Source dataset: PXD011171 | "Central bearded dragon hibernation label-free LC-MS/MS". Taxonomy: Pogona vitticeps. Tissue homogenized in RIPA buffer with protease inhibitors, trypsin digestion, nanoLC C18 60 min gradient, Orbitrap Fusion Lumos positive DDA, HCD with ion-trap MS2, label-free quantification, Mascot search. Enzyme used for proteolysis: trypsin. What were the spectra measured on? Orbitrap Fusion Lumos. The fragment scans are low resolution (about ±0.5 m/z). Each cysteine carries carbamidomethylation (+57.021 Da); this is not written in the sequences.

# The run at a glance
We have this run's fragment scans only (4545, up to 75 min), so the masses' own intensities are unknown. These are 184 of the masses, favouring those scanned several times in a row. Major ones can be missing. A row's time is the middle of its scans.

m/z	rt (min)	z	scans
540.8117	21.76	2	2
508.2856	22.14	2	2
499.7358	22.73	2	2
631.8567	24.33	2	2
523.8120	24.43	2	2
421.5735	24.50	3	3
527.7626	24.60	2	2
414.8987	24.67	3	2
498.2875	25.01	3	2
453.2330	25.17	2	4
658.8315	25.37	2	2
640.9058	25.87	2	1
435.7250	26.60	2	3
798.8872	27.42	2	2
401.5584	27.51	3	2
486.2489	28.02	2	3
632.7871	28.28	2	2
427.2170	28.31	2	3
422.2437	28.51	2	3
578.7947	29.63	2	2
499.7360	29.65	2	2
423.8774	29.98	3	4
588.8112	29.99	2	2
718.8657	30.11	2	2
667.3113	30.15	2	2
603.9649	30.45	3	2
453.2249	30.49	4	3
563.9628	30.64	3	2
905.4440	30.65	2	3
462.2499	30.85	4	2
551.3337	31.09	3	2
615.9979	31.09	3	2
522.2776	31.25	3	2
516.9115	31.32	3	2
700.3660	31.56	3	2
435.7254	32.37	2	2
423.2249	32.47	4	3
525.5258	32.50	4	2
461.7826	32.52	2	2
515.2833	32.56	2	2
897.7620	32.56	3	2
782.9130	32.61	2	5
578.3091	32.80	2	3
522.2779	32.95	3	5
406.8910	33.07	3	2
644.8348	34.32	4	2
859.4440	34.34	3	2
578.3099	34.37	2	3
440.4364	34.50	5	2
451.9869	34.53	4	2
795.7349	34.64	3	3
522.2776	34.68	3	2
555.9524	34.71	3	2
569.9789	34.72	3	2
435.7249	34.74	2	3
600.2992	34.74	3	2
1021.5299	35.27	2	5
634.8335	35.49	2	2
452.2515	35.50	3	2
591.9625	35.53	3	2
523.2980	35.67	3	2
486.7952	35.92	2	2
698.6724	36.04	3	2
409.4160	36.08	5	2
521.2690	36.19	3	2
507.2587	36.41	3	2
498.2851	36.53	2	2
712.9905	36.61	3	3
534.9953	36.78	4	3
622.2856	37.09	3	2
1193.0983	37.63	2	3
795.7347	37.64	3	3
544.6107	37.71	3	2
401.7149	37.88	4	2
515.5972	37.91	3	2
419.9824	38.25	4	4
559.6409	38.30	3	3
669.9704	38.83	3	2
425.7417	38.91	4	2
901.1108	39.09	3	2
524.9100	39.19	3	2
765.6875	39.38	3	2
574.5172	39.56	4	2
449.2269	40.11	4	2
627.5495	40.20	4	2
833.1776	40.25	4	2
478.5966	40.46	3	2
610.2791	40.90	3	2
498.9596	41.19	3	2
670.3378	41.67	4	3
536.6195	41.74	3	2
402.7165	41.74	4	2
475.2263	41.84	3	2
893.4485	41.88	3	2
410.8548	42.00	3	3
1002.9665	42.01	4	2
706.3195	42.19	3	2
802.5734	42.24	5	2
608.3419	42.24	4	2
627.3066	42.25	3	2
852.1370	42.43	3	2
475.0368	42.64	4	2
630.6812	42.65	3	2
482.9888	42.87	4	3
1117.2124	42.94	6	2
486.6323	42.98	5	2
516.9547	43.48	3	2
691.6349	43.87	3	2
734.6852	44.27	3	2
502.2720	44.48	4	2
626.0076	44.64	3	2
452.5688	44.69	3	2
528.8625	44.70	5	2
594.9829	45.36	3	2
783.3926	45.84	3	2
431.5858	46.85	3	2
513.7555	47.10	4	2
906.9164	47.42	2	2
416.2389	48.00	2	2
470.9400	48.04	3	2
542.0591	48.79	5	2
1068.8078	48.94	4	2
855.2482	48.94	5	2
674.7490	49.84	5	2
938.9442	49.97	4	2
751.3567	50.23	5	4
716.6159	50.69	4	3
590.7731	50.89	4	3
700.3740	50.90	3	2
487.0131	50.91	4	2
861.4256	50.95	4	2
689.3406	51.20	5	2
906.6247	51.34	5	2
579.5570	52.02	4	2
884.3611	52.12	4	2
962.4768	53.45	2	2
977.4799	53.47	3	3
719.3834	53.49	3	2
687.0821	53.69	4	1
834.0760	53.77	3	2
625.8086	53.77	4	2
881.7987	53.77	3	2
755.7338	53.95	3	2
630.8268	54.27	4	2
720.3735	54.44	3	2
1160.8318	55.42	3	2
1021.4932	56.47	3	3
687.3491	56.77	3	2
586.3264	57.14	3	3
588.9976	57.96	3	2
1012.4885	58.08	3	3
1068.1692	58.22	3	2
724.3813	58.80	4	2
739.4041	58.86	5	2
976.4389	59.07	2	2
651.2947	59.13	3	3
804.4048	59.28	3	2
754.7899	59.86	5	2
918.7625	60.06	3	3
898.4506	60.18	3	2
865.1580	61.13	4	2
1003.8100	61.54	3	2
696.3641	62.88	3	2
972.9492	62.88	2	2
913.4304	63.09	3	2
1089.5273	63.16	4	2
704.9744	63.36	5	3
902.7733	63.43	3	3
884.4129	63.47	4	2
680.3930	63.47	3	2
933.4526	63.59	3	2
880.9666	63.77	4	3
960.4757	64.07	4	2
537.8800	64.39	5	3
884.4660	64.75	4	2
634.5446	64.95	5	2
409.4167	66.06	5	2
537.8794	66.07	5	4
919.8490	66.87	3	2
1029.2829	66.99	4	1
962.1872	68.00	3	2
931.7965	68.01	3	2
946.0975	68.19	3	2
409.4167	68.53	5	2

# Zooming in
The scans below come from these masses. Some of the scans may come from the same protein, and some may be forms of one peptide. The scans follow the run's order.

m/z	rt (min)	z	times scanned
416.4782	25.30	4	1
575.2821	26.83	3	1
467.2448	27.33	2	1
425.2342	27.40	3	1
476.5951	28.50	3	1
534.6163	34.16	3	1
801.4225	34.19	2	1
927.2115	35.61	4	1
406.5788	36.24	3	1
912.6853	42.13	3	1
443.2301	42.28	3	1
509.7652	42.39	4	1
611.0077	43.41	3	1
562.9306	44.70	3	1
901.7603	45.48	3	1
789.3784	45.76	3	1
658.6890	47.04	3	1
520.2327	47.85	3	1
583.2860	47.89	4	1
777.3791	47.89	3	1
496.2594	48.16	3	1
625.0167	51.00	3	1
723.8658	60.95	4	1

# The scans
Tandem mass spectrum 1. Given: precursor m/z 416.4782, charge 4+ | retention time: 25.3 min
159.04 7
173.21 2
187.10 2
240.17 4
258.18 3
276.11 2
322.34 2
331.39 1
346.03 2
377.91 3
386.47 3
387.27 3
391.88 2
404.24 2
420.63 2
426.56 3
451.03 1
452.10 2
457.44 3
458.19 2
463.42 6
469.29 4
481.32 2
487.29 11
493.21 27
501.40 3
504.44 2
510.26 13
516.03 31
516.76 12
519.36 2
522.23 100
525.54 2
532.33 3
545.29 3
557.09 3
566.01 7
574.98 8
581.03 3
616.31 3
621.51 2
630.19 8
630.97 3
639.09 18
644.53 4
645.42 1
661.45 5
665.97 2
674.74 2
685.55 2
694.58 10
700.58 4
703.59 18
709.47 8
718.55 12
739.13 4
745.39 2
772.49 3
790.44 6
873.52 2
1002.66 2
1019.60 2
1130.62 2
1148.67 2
Interpretation: QEEVSATKIQRAFR
Confidence: 0.90
Alternative assignments: none in contention
Source protein: Sodium channel protein (SCN4A, A0A6J0U1E1)
Labelled peaks: {"322.34": "y2", "790.44": "y6", "1019.60": "y8", "510.26": "y8++", "639.09": "y11++", "703.59": "y12++", "258.18": "b2", "387.27": "b3", "745.39": "b7", "873.52": "b8", "532.33": "y4-NH3", "772.49": "y6-H2O", "694.58": "y12-H2O++", "240.17": "b2-H2O"}

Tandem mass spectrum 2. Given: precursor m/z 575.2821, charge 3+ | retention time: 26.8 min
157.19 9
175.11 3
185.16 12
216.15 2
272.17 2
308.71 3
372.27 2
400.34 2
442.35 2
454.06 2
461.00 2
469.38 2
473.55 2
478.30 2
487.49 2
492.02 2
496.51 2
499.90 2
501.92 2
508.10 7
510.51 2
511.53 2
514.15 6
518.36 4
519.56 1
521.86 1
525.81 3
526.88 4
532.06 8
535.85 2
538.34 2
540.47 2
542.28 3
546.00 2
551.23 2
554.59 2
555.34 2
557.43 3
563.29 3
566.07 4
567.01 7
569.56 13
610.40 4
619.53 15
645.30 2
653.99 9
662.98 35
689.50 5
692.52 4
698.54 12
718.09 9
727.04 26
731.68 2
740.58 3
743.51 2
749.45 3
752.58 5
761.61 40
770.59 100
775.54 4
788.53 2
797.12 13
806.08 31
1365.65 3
Interpretation: LASGASSSASSSDERRR
Confidence: 0.99
Alternative assignments: none in contention
Source protein: Tau-tubulin kinase 1 isoform X1 (TTBK1, A0ABM5FIQ2)
Labelled peaks: {"175.11": "y1", "308.71": "y4++", "662.98": "y12++", "698.54": "y13++", "727.04": "y14++", "770.59": "y15++", "514.15": "y15+++", "806.08": "y16++", "185.16": "b2", "454.06": "b11++", "775.54": "b16++", "567.01": "y10-H2O++", "653.99": "y12-H2O++", "718.09": "y14-H2O++", "761.61": "y15-H2O++", "797.12": "y16-H2O++", "157.19": "a2 or y1-H2O", "619.53": "y11++ or b14++", "569.56": "prec-H2O+++"}

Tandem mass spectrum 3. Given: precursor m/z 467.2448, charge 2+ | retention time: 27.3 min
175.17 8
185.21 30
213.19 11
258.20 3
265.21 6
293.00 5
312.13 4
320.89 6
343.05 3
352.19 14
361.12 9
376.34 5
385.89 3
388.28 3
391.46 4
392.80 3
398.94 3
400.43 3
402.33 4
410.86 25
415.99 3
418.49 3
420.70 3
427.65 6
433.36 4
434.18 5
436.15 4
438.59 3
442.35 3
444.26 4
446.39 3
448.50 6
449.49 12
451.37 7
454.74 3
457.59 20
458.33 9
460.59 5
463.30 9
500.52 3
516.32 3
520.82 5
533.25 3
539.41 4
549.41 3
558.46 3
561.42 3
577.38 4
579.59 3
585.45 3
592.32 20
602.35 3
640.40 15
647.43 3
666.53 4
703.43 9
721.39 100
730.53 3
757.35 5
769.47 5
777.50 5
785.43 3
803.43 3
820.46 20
Interpretation: LVEECKR
Confidence: 0.95
Alternative assignments: none in contention
Source protein: Vesicle-associated membrane protein-associated protein A (VAPA, A0A6J0TKX1)
Labelled peaks: {"175.17": "y1", "463.30": "y3", "592.32": "y4", "721.39": "y5", "361.12": "y5++", "820.46": "y6", "410.86": "y6++", "213.19": "b2", "703.43": "y5-H2O", "352.19": "y5-H2O++", "803.43": "y6-NH3", "185.21": "a2", "458.33": "prec-H2O++"}

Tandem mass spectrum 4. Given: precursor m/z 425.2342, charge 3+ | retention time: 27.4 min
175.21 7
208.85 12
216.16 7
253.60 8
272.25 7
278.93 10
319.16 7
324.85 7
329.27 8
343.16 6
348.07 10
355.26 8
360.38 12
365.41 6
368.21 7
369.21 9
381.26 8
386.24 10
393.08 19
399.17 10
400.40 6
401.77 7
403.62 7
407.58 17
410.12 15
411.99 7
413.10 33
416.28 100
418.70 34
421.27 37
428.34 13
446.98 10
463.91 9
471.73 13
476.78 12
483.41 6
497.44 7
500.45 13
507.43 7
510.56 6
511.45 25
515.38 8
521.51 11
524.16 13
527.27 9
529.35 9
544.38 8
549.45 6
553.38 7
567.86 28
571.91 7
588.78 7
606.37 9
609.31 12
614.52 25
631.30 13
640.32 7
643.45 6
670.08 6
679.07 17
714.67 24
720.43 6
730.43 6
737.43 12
Interpretation: TKVVSQSQPGSR
Confidence: 0.99
Alternative assignments: none in contention
Source protein: CLIP-associating protein 2 isoform X1 (CLASP2, A0ABM5GQP6)
Labelled peaks: {"175.21": "y1", "319.16": "y3", "416.28": "y4", "208.85": "y4++", "544.38": "y5", "631.30": "y6", "329.27": "b3", "428.34": "b4", "515.38": "b5", "643.45": "b6", "730.43": "b7", "527.27": "y5-NH3", "497.44": "b5-H2O"}

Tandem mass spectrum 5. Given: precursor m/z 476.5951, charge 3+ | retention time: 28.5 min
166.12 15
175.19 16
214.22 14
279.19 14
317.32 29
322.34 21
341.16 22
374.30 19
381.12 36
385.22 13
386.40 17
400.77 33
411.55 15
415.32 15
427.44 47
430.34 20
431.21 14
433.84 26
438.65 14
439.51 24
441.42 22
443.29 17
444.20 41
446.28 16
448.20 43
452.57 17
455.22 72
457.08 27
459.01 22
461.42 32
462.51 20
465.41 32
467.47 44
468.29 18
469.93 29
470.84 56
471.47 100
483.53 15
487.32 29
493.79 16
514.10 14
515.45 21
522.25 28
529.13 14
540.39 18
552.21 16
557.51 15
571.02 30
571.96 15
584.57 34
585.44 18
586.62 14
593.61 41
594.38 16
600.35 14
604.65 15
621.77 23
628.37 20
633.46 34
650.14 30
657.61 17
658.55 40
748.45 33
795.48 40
Interpretation: GRQIPQDGKTTAR
Confidence: 0.90
Alternative assignments: none in contention
Source protein: Tau-tubulin kinase 1 isoform X1 (TTBK1, A0ABM5FIQ2)
Labelled peaks: {"175.19": "y1", "448.20": "y4", "633.46": "y6", "317.32": "y6++", "748.45": "y7", "487.32": "y9++", "214.22": "b2", "455.22": "b4", "795.48": "b7", "470.84": "prec-H2O+++"}

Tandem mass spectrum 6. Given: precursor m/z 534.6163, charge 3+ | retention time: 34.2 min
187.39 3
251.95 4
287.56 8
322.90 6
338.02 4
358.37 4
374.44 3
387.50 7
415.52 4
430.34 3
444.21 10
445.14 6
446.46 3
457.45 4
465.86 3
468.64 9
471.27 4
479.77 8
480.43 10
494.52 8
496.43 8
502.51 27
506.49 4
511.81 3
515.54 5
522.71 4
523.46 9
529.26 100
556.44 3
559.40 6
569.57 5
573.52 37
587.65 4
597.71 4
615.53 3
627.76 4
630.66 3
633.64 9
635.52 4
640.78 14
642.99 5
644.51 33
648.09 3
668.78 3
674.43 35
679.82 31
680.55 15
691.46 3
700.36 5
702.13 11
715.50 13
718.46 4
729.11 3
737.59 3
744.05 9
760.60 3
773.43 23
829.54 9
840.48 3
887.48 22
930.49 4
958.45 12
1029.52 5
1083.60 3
Interpretation: SRSDIDVNAAAGAKAR
Confidence: 0.99
Alternative assignments: none in contention
Source protein: CLIP-associating protein 2 isoform X1 (CLASP2, A0ABM5GQP6)
Labelled peaks: {"374.44": "y3", "502.51": "y5", "573.52": "y6", "287.56": "y6++", "644.51": "y7", "322.90": "y7++", "715.50": "y8", "358.37": "y8++", "829.54": "y9", "415.52": "y9++", "679.82": "y14++", "559.40": "b5", "674.43": "b6", "773.43": "b7", "887.48": "b8", "444.21": "b8++", "958.45": "b9", "479.77": "b9++", "1029.52": "b10", "515.54": "b10++", "556.44": "y6-NH3", "1083.60": "b11-NH3"}

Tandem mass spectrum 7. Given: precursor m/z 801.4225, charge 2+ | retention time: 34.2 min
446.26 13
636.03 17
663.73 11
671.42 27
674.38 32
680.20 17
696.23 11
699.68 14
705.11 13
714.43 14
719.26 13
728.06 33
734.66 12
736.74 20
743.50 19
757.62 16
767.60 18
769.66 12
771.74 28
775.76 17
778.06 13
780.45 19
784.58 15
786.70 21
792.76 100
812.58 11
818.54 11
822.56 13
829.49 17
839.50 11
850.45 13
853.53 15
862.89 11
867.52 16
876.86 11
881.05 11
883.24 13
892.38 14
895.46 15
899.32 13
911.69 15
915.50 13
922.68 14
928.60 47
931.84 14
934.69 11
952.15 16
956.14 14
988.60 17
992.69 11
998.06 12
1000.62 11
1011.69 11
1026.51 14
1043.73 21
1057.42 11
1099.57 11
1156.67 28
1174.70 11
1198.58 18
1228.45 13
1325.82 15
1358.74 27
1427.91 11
Interpretation: SRSDIDVNAAAGAKAR
Confidence: 0.99
Alternative assignments: none in contention
Source protein: CLIP-associating protein 2 isoform X1 (CLASP2, A0ABM5GQP6)
Labelled peaks: {"829.49": "y9", "928.60": "y10", "1043.73": "y11", "1156.67": "y12", "1358.74": "y14", "446.26": "b4", "674.38": "b6", "1427.91": "b15", "792.76": "prec-H2O++"}

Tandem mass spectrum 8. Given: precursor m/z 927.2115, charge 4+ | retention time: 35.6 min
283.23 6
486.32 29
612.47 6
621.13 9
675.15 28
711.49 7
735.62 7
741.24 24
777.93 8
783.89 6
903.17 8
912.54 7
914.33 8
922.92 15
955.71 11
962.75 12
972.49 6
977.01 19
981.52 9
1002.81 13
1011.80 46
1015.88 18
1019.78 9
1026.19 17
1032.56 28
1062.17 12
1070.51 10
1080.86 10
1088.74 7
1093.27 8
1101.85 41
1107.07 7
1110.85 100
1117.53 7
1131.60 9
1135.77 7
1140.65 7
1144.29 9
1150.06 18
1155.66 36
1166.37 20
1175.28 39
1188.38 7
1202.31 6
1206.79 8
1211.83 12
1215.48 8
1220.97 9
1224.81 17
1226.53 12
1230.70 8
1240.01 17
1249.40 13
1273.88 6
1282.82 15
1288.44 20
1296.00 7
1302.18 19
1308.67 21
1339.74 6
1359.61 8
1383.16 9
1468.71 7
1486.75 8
Interpretation: QIQQSNKTNDTVEPTPVQTQGQVNDENRRPQR
Confidence: 0.90
Alternative assignments: none in contention
Source protein: Protein LSM14 homolog B isoform X1 (LSM14B, A0A6J0USV4)
Labelled peaks: {"955.71": "y7", "1070.51": "y8", "1011.80": "y17++", "1062.17": "y18++", "1110.85": "y19++", "1175.28": "y20++", "1224.81": "y21++", "1155.66": "y30+++", "1486.75": "b13", "1101.85": "y19-H2O++", "1140.65": "b10-NH3", "1339.74": "b12-H2O", "1230.70": "a11", "922.92": "prec-H2O++++"}

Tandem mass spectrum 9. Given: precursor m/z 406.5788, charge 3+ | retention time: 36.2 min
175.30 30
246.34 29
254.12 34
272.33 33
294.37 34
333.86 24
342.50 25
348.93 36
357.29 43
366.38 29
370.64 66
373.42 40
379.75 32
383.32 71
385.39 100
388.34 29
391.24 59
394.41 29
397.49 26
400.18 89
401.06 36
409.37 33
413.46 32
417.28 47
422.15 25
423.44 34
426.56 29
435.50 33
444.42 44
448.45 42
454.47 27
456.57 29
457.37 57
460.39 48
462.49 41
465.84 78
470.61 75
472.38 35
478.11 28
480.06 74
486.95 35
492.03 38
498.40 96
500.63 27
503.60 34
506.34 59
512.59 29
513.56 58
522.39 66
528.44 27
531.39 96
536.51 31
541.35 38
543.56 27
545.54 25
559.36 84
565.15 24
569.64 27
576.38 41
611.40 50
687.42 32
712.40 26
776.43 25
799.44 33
Interpretation: RIDSSKASLLK
Confidence: 0.99
Alternative assignments: none in contention
Source protein: Acyl-coenzyme A thioesterase 9, mitochondrial isoform X1 (ACOT9, A0A6J0TFA7)
Labelled peaks: {"373.42": "y3", "460.39": "y4", "417.28": "y8++", "385.39": "b3", "472.38": "b4", "559.36": "b5", "687.42": "b6", "379.75": "b7++", "423.44": "b8++", "480.06": "b9++", "536.51": "b10++", "357.29": "a3", "531.39": "y5 or y10++"}

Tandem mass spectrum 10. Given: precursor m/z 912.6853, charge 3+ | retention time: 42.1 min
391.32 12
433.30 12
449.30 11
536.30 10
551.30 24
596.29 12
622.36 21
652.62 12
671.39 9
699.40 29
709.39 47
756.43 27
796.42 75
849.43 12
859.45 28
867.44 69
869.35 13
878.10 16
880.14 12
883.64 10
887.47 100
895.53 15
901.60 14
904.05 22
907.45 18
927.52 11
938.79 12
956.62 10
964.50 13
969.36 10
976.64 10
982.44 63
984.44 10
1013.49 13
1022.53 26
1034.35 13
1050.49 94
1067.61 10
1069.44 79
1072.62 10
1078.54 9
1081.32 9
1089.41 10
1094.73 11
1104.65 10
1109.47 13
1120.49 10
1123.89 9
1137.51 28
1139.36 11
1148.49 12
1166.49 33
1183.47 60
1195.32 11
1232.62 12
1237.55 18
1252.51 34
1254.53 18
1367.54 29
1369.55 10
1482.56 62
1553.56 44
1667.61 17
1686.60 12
Interpretation: RYESYGMYSDDDANSDASSACSER
Confidence: 0.99
Alternative assignments: none in contention
Source protein: CLIP-associating protein 2 isoform X1 (CLASP2, A0ABM5GQP6)
Labelled peaks: {"391.32": "y3", "551.30": "y4", "622.36": "y5", "709.39": "y6", "796.42": "y7", "867.44": "y8", "982.44": "y9", "1069.44": "y10", "1183.47": "y11", "1254.53": "y12", "1369.55": "y13", "1686.60": "y16", "449.30": "b3", "536.30": "b4", "699.40": "b5", "756.43": "b6", "887.47": "b7", "1050.49": "b8", "1137.51": "b9", "1252.51": "b10", "1367.54": "b11", "1482.56": "b12", "1553.56": "b13", "1667.61": "b14", "878.10": "b15++", "849.43": "y8-H2O", "964.50": "y9-H2O", "1166.49": "y11-NH3", "1237.55": "y12-NH3", "1120.49": "b9-NH3", "671.39": "a5", "859.45": "a7", "1022.53": "a8", "1109.47": "a9"}

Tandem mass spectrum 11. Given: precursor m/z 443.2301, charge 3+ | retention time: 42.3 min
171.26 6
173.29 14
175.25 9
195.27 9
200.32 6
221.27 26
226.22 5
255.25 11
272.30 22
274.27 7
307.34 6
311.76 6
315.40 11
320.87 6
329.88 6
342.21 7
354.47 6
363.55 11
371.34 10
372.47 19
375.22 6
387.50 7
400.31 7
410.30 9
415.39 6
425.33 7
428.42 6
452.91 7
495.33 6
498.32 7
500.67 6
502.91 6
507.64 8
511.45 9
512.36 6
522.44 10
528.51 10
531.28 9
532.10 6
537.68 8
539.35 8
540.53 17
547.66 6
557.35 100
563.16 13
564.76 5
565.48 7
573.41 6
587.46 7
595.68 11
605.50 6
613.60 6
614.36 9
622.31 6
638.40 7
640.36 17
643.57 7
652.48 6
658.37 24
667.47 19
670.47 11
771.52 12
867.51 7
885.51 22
Interpretation: TFGHNTIDAVPR
Confidence: 0.99
Alternative assignments: none in contention
Source protein: Solute carrier family 12 member 2 isoform X1 (SLC12A2, A0A6J0TD38)
Labelled peaks: {"175.25": "y1", "272.30": "y2", "371.34": "y3", "670.47": "y6", "885.51": "y8", "540.53": "y10++", "658.37": "b6", "329.88": "b6++", "255.25": "y2-NH3", "652.48": "y6-H2O", "867.51": "y8-H2O", "640.36": "b6-H2O", "221.27": "a2", "539.35": "b5-H2O or y5-H2O", "557.35": "y5 or b5", "771.52": "y7 or b7"}

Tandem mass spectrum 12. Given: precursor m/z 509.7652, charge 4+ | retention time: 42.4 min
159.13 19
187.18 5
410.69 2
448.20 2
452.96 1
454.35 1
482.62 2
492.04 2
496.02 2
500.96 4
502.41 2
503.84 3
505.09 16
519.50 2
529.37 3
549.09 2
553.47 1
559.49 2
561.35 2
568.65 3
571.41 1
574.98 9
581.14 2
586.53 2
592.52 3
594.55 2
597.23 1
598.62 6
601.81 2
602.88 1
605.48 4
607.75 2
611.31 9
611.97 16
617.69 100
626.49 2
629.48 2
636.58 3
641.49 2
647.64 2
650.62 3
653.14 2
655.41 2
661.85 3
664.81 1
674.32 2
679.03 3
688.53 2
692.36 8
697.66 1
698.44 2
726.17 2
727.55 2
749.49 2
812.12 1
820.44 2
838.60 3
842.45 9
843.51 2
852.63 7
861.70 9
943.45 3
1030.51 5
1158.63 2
Interpretation: SVGAVERLTDTSKYTGSHK
Confidence: 0.99
Alternative assignments: none in contention
Source protein: Tubulin polymerization-promoting protein family member 3 (TPPP3, A0ABM5ETQ8)
Labelled peaks: {"529.37": "y5", "692.36": "y6", "410.69": "y7++", "505.09": "y9++", "861.70": "y15++", "574.98": "y15+++", "598.62": "y16+++", "617.69": "y17+++", "650.62": "y18+++", "187.18": "b2", "674.32": "y6-H2O", "852.63": "y15-H2O++", "159.13": "a2"}

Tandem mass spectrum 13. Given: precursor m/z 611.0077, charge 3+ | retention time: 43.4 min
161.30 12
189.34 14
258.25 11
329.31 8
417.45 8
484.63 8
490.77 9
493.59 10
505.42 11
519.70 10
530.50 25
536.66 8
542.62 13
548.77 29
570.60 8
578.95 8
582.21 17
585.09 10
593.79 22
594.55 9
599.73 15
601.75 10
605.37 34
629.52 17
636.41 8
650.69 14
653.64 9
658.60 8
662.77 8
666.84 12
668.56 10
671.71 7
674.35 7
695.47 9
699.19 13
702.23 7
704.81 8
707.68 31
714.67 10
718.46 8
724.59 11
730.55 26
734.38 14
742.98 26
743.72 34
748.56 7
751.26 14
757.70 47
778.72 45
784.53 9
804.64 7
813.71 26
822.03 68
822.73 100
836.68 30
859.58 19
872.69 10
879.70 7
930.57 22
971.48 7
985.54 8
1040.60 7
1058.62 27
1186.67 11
Interpretation: STSAANLKQAETVINKR
Confidence: 0.99
Alternative assignments: none in contention
Source protein: MAP7 domain-containing protein 3 isoform X1 (MAP7D3, A0ABM5EVY4)
Labelled peaks: {"417.45": "y3", "530.50": "y4", "629.52": "y5", "730.55": "y6", "859.58": "y7", "930.57": "y8", "1058.62": "y9", "1186.67": "y10", "650.69": "y11++", "707.68": "y12++", "742.98": "y13++", "778.72": "y14++", "519.70": "y14+++", "822.03": "y15++", "872.69": "y16++", "582.21": "y16+++", "601.75": "b12++", "1040.60": "y9-H2O", "585.09": "y10-H2O++", "258.25": "b3-H2O", "329.31": "b4-H2O", "699.19": "b14-H2O++ or y12-NH3++", "605.37": "prec-H2O+++"}

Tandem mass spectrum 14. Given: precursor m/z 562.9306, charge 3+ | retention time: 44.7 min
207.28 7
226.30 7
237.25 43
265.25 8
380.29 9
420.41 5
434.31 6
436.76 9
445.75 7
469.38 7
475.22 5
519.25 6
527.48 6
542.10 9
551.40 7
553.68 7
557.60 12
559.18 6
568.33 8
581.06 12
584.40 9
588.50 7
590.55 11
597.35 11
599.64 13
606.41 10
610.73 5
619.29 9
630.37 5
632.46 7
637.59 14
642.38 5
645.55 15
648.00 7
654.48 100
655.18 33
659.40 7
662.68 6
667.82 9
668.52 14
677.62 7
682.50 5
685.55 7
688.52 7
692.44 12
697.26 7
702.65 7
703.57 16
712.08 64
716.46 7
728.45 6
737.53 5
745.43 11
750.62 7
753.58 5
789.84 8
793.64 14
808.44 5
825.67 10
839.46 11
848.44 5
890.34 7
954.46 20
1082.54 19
Interpretation: TYDPQKDFEEMRK
Confidence: 0.99
Alternative assignments: none in contention
Source protein: Cytochrome c oxidase subunit 6C (COX6C, A0ABM5GCA5)
Labelled peaks: {"434.31": "y3", "692.44": "y5", "839.46": "y6", "420.41": "y6++", "954.46": "y7", "1082.54": "y8", "542.10": "y8++", "654.48": "y10++", "436.76": "y10+++", "712.08": "y11++", "793.64": "y12++", "265.25": "b2", "380.29": "b3", "848.44": "b7", "645.55": "y10-H2O++", "237.25": "a2"}

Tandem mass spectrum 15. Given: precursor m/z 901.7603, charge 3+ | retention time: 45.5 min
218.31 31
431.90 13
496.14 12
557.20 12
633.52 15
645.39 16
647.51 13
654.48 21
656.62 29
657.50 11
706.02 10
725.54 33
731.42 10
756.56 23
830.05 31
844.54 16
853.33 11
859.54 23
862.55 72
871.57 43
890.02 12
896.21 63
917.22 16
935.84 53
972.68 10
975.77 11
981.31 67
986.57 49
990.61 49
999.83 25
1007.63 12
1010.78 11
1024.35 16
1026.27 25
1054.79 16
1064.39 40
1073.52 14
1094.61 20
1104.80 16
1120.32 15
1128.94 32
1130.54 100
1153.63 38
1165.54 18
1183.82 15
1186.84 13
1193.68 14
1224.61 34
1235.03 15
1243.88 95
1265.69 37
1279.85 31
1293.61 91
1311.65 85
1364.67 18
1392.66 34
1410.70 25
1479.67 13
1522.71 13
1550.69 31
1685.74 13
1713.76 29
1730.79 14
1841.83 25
Interpretation: SGRENIVDDSGYVSAYKHAGTYDAK
Confidence: 0.99
Alternative assignments: none in contention
Source protein: Tubulin polymerization-promoting protein family member 3 (TPPP3, A0ABM5ETQ8)
Labelled peaks: {"218.31": "y2", "496.14": "y4", "654.48": "y6", "725.54": "y7", "862.55": "y8", "431.90": "y8++", "990.61": "y9", "1153.63": "y10", "1224.61": "y11", "1311.65": "y12", "656.62": "y12++", "1410.70": "y13", "706.02": "y13++", "859.54": "y16++", "917.22": "y17++", "1024.35": "y19++", "756.56": "b7", "871.57": "b8", "986.57": "b9", "1073.52": "b10", "1130.54": "b11", "1293.61": "b12", "1392.66": "b13", "1479.67": "b14", "1550.69": "b15", "1713.76": "b16", "1841.83": "b17", "1104.80": "b21++", "1243.88": "b23++", "844.54": "y8-H2O", "972.68": "y9-H2O", "981.31": "b18-H2O++", "647.51": "b12++ or y12-H2O++", "853.33": "b24+++ or b8-H2O", "896.21": "prec-H2O+++"}

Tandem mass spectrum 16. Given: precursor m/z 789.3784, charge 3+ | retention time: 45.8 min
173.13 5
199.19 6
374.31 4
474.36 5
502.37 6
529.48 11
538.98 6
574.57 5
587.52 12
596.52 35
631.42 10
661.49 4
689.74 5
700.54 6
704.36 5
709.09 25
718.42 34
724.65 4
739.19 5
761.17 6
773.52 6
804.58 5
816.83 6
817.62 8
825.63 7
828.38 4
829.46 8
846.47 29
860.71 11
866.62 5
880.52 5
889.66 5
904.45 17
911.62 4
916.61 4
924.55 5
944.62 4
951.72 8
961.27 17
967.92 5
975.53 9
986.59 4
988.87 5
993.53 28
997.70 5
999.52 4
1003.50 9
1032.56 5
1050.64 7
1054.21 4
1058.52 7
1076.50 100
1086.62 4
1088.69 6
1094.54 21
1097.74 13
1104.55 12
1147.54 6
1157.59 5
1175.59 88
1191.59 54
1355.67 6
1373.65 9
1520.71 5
Interpretation: TASLSRTEDDVPTFQSEQAQR
Confidence: 0.99
Alternative assignments: none in contention
Source protein: Metabotropic glutamate receptor 5 isoform X1 (GRM5, A0A6J0V119)
Labelled peaks: {"374.31": "y3", "502.37": "y4", "631.42": "y5", "718.42": "y6", "993.53": "y8", "1094.54": "y9", "1191.59": "y10", "596.52": "y10++", "825.63": "y14++", "997.70": "y17++", "1054.21": "y18++", "1097.74": "y19++", "173.13": "b2", "1076.50": "b10", "1175.59": "b11", "1373.65": "b13", "1032.56": "b19++", "975.53": "y8-H2O", "587.52": "y10-H2O++", "1058.52": "b10-H2O", "1157.59": "b11-H2O", "1355.67": "b13-H2O", "829.46": "b8-NH3 or y7-NH3", "846.47": "y7 or b8"}

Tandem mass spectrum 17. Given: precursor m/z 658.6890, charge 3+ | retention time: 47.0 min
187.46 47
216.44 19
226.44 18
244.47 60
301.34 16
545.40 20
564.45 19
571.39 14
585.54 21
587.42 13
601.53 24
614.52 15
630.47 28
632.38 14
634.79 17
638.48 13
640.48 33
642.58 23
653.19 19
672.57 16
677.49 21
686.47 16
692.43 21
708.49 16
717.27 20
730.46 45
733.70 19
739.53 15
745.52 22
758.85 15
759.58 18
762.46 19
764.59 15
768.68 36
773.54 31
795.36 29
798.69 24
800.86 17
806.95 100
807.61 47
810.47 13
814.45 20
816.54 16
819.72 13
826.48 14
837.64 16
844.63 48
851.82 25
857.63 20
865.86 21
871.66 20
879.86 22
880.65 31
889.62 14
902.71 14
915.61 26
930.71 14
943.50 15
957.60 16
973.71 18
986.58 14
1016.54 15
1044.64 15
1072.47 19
Interpretation: NTGIKKPDYLATVDVDPK
Confidence: 0.99
Alternative assignments: none in contention
Source protein: Methanethiol oxidase (LOC110081523, A0A6J0TZM2)
Labelled peaks: {"244.47": "y2", "672.57": "y6", "773.54": "y7", "844.63": "y8", "957.60": "y9", "795.36": "y14++", "851.82": "y15++", "587.42": "y16+++", "930.71": "y17++", "216.44": "b2", "642.58": "b6", "739.53": "b7", "601.53": "b11++", "837.64": "b8-NH3"}

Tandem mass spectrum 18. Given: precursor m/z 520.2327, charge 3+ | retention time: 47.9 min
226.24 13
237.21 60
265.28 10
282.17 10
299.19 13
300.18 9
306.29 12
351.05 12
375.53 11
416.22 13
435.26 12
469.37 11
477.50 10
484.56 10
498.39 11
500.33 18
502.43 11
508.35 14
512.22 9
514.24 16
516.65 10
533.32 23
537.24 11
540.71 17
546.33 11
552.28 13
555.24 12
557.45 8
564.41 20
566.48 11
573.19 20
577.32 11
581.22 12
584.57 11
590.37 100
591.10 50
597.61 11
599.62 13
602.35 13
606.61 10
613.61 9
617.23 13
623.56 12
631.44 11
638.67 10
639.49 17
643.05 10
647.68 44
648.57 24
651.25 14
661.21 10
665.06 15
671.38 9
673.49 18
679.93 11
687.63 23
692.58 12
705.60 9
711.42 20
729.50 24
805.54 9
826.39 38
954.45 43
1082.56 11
Compared with scan 14, the neutral mass is about 128.09 Da lighter. Shared peaks include that scan's b2. Shifted by that mass: that scan's y3 to 306.29 (y2 here), y5 to 564.41 (y4 here), y6 to 711.42 (y5 here), y7 to 826.39 (y6 here), y8 to 954.45 (y7 here).
Interpretation: TYDPQKDFEEMR
Confidence: 0.99
Alternative assignments: none in contention
Source protein: Cytochrome c oxidase subunit 6C (COX6C, A0ABM5GCA5)
Labelled peaks: {"306.29": "y2", "435.26": "y3", "564.41": "y4", "711.42": "y5", "826.39": "y6", "954.45": "y7", "1082.56": "y8", "590.37": "y9++", "647.68": "y10++", "729.50": "y11++", "265.28": "b2", "498.39": "b8++", "546.33": "y4-H2O", "237.21": "a2"}

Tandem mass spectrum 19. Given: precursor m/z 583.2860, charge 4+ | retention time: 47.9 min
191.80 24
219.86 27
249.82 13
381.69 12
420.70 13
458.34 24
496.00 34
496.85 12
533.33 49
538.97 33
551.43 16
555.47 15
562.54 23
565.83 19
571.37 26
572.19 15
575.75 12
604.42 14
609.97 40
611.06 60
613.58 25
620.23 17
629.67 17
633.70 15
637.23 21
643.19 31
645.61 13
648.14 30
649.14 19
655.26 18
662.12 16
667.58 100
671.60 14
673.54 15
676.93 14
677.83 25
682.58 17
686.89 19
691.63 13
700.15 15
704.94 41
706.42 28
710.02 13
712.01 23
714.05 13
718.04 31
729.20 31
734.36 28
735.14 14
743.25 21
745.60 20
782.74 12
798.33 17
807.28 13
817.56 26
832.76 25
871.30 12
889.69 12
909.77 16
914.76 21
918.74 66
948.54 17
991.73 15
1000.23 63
Interpretation: FAIYGDTKATGQEMNGKNWAK
Confidence: 0.99
Alternative assignments: none in contention
Source protein: Tubulin polymerization-promoting protein family member 3 (TPPP3, A0ABM5ETQ8)
Labelled peaks: {"817.56": "y7", "948.54": "y8", "682.58": "y12++", "718.04": "y13++", "832.76": "y15++", "918.74": "y17++", "1000.23": "y18++", "704.94": "y19+++", "643.19": "b18+++"}

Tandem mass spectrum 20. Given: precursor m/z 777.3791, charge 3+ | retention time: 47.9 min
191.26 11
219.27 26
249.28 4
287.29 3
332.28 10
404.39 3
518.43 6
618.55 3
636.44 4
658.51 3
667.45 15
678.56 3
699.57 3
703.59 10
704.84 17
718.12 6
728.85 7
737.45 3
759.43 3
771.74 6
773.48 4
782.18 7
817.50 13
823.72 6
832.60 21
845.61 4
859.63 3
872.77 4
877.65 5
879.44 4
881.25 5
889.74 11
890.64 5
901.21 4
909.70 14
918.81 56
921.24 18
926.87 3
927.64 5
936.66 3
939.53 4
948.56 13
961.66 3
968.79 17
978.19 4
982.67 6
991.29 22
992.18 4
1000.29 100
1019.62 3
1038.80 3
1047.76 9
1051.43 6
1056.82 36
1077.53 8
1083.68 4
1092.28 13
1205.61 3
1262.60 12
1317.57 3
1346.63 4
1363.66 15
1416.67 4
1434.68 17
The same neutral mass as scan 19, in a different charge state and at about the same time. The peaks in common include that scan's y7, y8, y13++, y15++, y17++, y18++ and y19+++.
Interpretation: FAIYGDTKATGQEMNGKNWAK
Confidence: 0.99
Alternative assignments: none in contention
Source protein: Tubulin polymerization-promoting protein family member 3 (TPPP3, A0ABM5ETQ8)
Labelled peaks: {"404.39": "y3", "518.43": "y4", "703.59": "y6", "817.50": "y7", "948.56": "y8", "1077.53": "y9", "1205.61": "y10", "1262.60": "y11", "1363.66": "y12", "1434.68": "y13", "718.12": "y13++", "782.18": "y14++", "832.60": "y15++", "889.74": "y16++", "918.81": "y17++", "1000.29": "y18++", "1056.82": "y19++", "704.84": "y19+++", "1092.28": "y20++", "219.27": "b2", "332.28": "b3", "667.45": "b6", "909.70": "y17-H2O++", "991.29": "y18-H2O++", "1047.76": "y19-H2O++", "879.44": "b8-NH3", "191.26": "a2", "939.53": "a9"}

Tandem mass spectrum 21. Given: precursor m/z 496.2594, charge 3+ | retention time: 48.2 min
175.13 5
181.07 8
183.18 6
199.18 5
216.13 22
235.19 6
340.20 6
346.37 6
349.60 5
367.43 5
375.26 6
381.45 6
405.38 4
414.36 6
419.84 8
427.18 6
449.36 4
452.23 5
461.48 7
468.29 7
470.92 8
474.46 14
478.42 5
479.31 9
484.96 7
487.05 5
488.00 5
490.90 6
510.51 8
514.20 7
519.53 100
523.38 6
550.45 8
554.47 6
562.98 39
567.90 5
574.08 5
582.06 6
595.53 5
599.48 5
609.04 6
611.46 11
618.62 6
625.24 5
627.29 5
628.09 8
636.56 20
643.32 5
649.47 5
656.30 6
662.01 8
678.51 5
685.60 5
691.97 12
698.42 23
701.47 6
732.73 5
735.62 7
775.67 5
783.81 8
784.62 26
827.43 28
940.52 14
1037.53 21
Interpretation: SQFSPLESHVISR
Confidence: 0.99
Alternative assignments: none in contention
Source protein: MAP7 domain-containing protein 3 isoform X1 (MAP7D3, A0ABM5EVY4)
Labelled peaks: {"175.13": "y1", "375.26": "y3", "474.46": "y4", "611.46": "y5", "698.42": "y6", "827.43": "y7", "414.36": "y7++", "940.52": "y8", "470.92": "y8++", "1037.53": "y9", "519.53": "y9++", "562.98": "y10++", "636.56": "y11++", "216.13": "b2"}

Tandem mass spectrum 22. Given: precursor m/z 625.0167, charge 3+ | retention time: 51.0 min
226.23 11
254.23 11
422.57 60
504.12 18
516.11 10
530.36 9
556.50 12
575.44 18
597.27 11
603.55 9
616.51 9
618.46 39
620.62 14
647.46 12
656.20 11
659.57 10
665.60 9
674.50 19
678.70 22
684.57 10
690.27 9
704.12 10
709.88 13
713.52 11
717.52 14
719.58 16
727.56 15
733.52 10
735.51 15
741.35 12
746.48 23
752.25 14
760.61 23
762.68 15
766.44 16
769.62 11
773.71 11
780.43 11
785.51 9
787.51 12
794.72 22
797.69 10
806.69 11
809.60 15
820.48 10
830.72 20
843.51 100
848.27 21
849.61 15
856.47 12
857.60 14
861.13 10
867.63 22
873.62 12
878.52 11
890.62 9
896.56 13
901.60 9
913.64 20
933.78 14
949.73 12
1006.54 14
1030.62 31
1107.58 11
Interpretation: DKKLAPITYPQGLAMAR
Confidence: 0.99
Alternative assignments: none in contention
Source protein: Ras-related C3 botulinum toxin substrate 3 (RAC3, A0ABM5FMW3)
Labelled peaks: {"618.46": "y6", "746.48": "y7", "843.51": "y8", "422.57": "y8++", "1006.54": "y9", "504.12": "y9++", "1107.58": "y10", "659.57": "y12++", "766.44": "b7", "867.63": "b8", "1030.62": "b9", "516.11": "b9++", "713.52": "b13++", "849.61": "b8-H2O"}

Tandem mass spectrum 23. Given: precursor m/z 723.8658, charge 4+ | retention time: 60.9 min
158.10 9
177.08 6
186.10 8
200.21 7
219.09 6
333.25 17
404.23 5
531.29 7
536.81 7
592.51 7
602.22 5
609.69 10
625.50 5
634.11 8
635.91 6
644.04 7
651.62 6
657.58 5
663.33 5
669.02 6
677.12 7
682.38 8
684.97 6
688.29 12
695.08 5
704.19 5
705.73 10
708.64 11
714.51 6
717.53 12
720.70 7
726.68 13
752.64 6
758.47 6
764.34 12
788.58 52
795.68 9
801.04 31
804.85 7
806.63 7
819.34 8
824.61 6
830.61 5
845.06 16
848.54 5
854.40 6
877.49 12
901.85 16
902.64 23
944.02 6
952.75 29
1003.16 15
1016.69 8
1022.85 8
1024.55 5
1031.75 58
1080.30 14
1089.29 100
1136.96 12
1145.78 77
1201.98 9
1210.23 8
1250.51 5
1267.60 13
Interpretation: NAFAAQLDGTTNICETIGRHILTYGR
Confidence: 0.99
Alternative assignments: none in contention
Source protein: Cytochrome b-c1 complex subunit 1, mitochondrial (UQCRC1, A0A6J0TZD8)
Labelled peaks: {"644.04": "y11++", "708.64": "y12++", "788.58": "y13++", "845.06": "y14++", "952.75": "y16++", "1003.16": "y17++", "1031.75": "y18++", "1089.29": "y19++", "726.68": "y19+++", "1145.78": "y20++", "764.34": "y20+++", "186.10": "b2", "333.25": "b3", "404.23": "b4", "1080.30": "y19-H2O++", "801.04": "y21-H2O+++", "158.10": "a2 or y1-NH3", "688.29": "y18+++ or a7", "901.85": "y15++ or b17-H2O++"}

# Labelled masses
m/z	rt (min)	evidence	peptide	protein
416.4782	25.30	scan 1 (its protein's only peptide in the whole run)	QEEVSATKIQRAFR	SCN4A (rests on one peptide)
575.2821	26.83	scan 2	LASGASSSASSSDERRR	TTBK1
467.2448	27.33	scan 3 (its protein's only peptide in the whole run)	LVEECKR	VAPA (rests on one peptide)
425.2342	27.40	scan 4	TKVVSQSQPGSR	CLASP2
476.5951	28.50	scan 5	GRQIPQDGKTTAR	TTBK1
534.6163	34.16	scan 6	SRSDIDVNAAAGAKAR	CLASP2
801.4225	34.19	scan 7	SRSDIDVNAAAGAKAR	CLASP2
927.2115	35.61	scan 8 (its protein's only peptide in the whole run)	QIQQSNKTNDTVEPTPVQTQGQVNDENRRPQR	LSM14B (rests on one peptide)
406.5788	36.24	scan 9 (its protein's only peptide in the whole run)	RIDSSKASLLK	ACOT9 (rests on one peptide)
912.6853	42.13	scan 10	RYESYGMYSDDDANSDASSACSER	CLASP2
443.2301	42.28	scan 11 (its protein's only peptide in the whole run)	TFGHNTIDAVPR	SLC12A2 (rests on one peptide)
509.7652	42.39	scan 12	SVGAVERLTDTSKYTGSHK	TPPP3
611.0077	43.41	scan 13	STSAANLKQAETVINKR	MAP7D3
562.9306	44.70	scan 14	TYDPQKDFEEMRK	COX6C
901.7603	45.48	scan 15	SGRENIVDDSGYVSAYKHAGTYDAK	TPPP3
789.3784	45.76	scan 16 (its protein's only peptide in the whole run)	TASLSRTEDDVPTFQSEQAQR	GRM5 (rests on one peptide)
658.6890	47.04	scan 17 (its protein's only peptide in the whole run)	NTGIKKPDYLATVDVDPK	Methanethiol oxidase (A0A6J0TZM2) (rests on one peptide)
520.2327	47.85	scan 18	TYDPQKDFEEMR	COX6C
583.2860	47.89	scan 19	FAIYGDTKATGQEMNGKNWAK	TPPP3
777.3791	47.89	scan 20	FAIYGDTKATGQEMNGKNWAK	TPPP3
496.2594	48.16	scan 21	SQFSPLESHVISR	MAP7D3
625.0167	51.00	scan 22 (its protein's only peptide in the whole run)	DKKLAPITYPQGLAMAR	RAC3 (rests on one peptide)
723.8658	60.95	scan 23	NAFAAQLDGTTNICETIGRHILTYGR	UQCRC1

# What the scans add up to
- Scans 2 and 5: 2 peptides of Tau-tubulin kinase 1 isoform X1 (TTBK1, A0ABM5FIQ2). These scans cover residues 1094-1110 and 1320-1332 of its 1332 residues.
- Scans 4, 6, 7 and 10: 3 peptides of CLIP-associating protein 2 isoform X1 (CLASP2, A0ABM5GQP6). These scans cover residues 599-614, 680-691 and 852-875 of its 1549 residues.
- Scans 12, 15, 19 and 20: 3 peptides of Tubulin polymerization-promoting protein family member 3 (TPPP3, A0ABM5ETQ8). These scans cover residues 17-37, 132-150 and 163-187 of its 190 residues.
- Scans 13 and 21: 2 peptides of MAP7 domain-containing protein 3 isoform X1 (MAP7D3, A0ABM5EVY4). These scans cover residues 188-204 and 287-299 of its 848 residues.
- Scans 14 and 18: 2 peptides of Cytochrome c oxidase subunit 6C (COX6C, A0ABM5GCA5). These scans cover residues 54-66 of its 77 residues.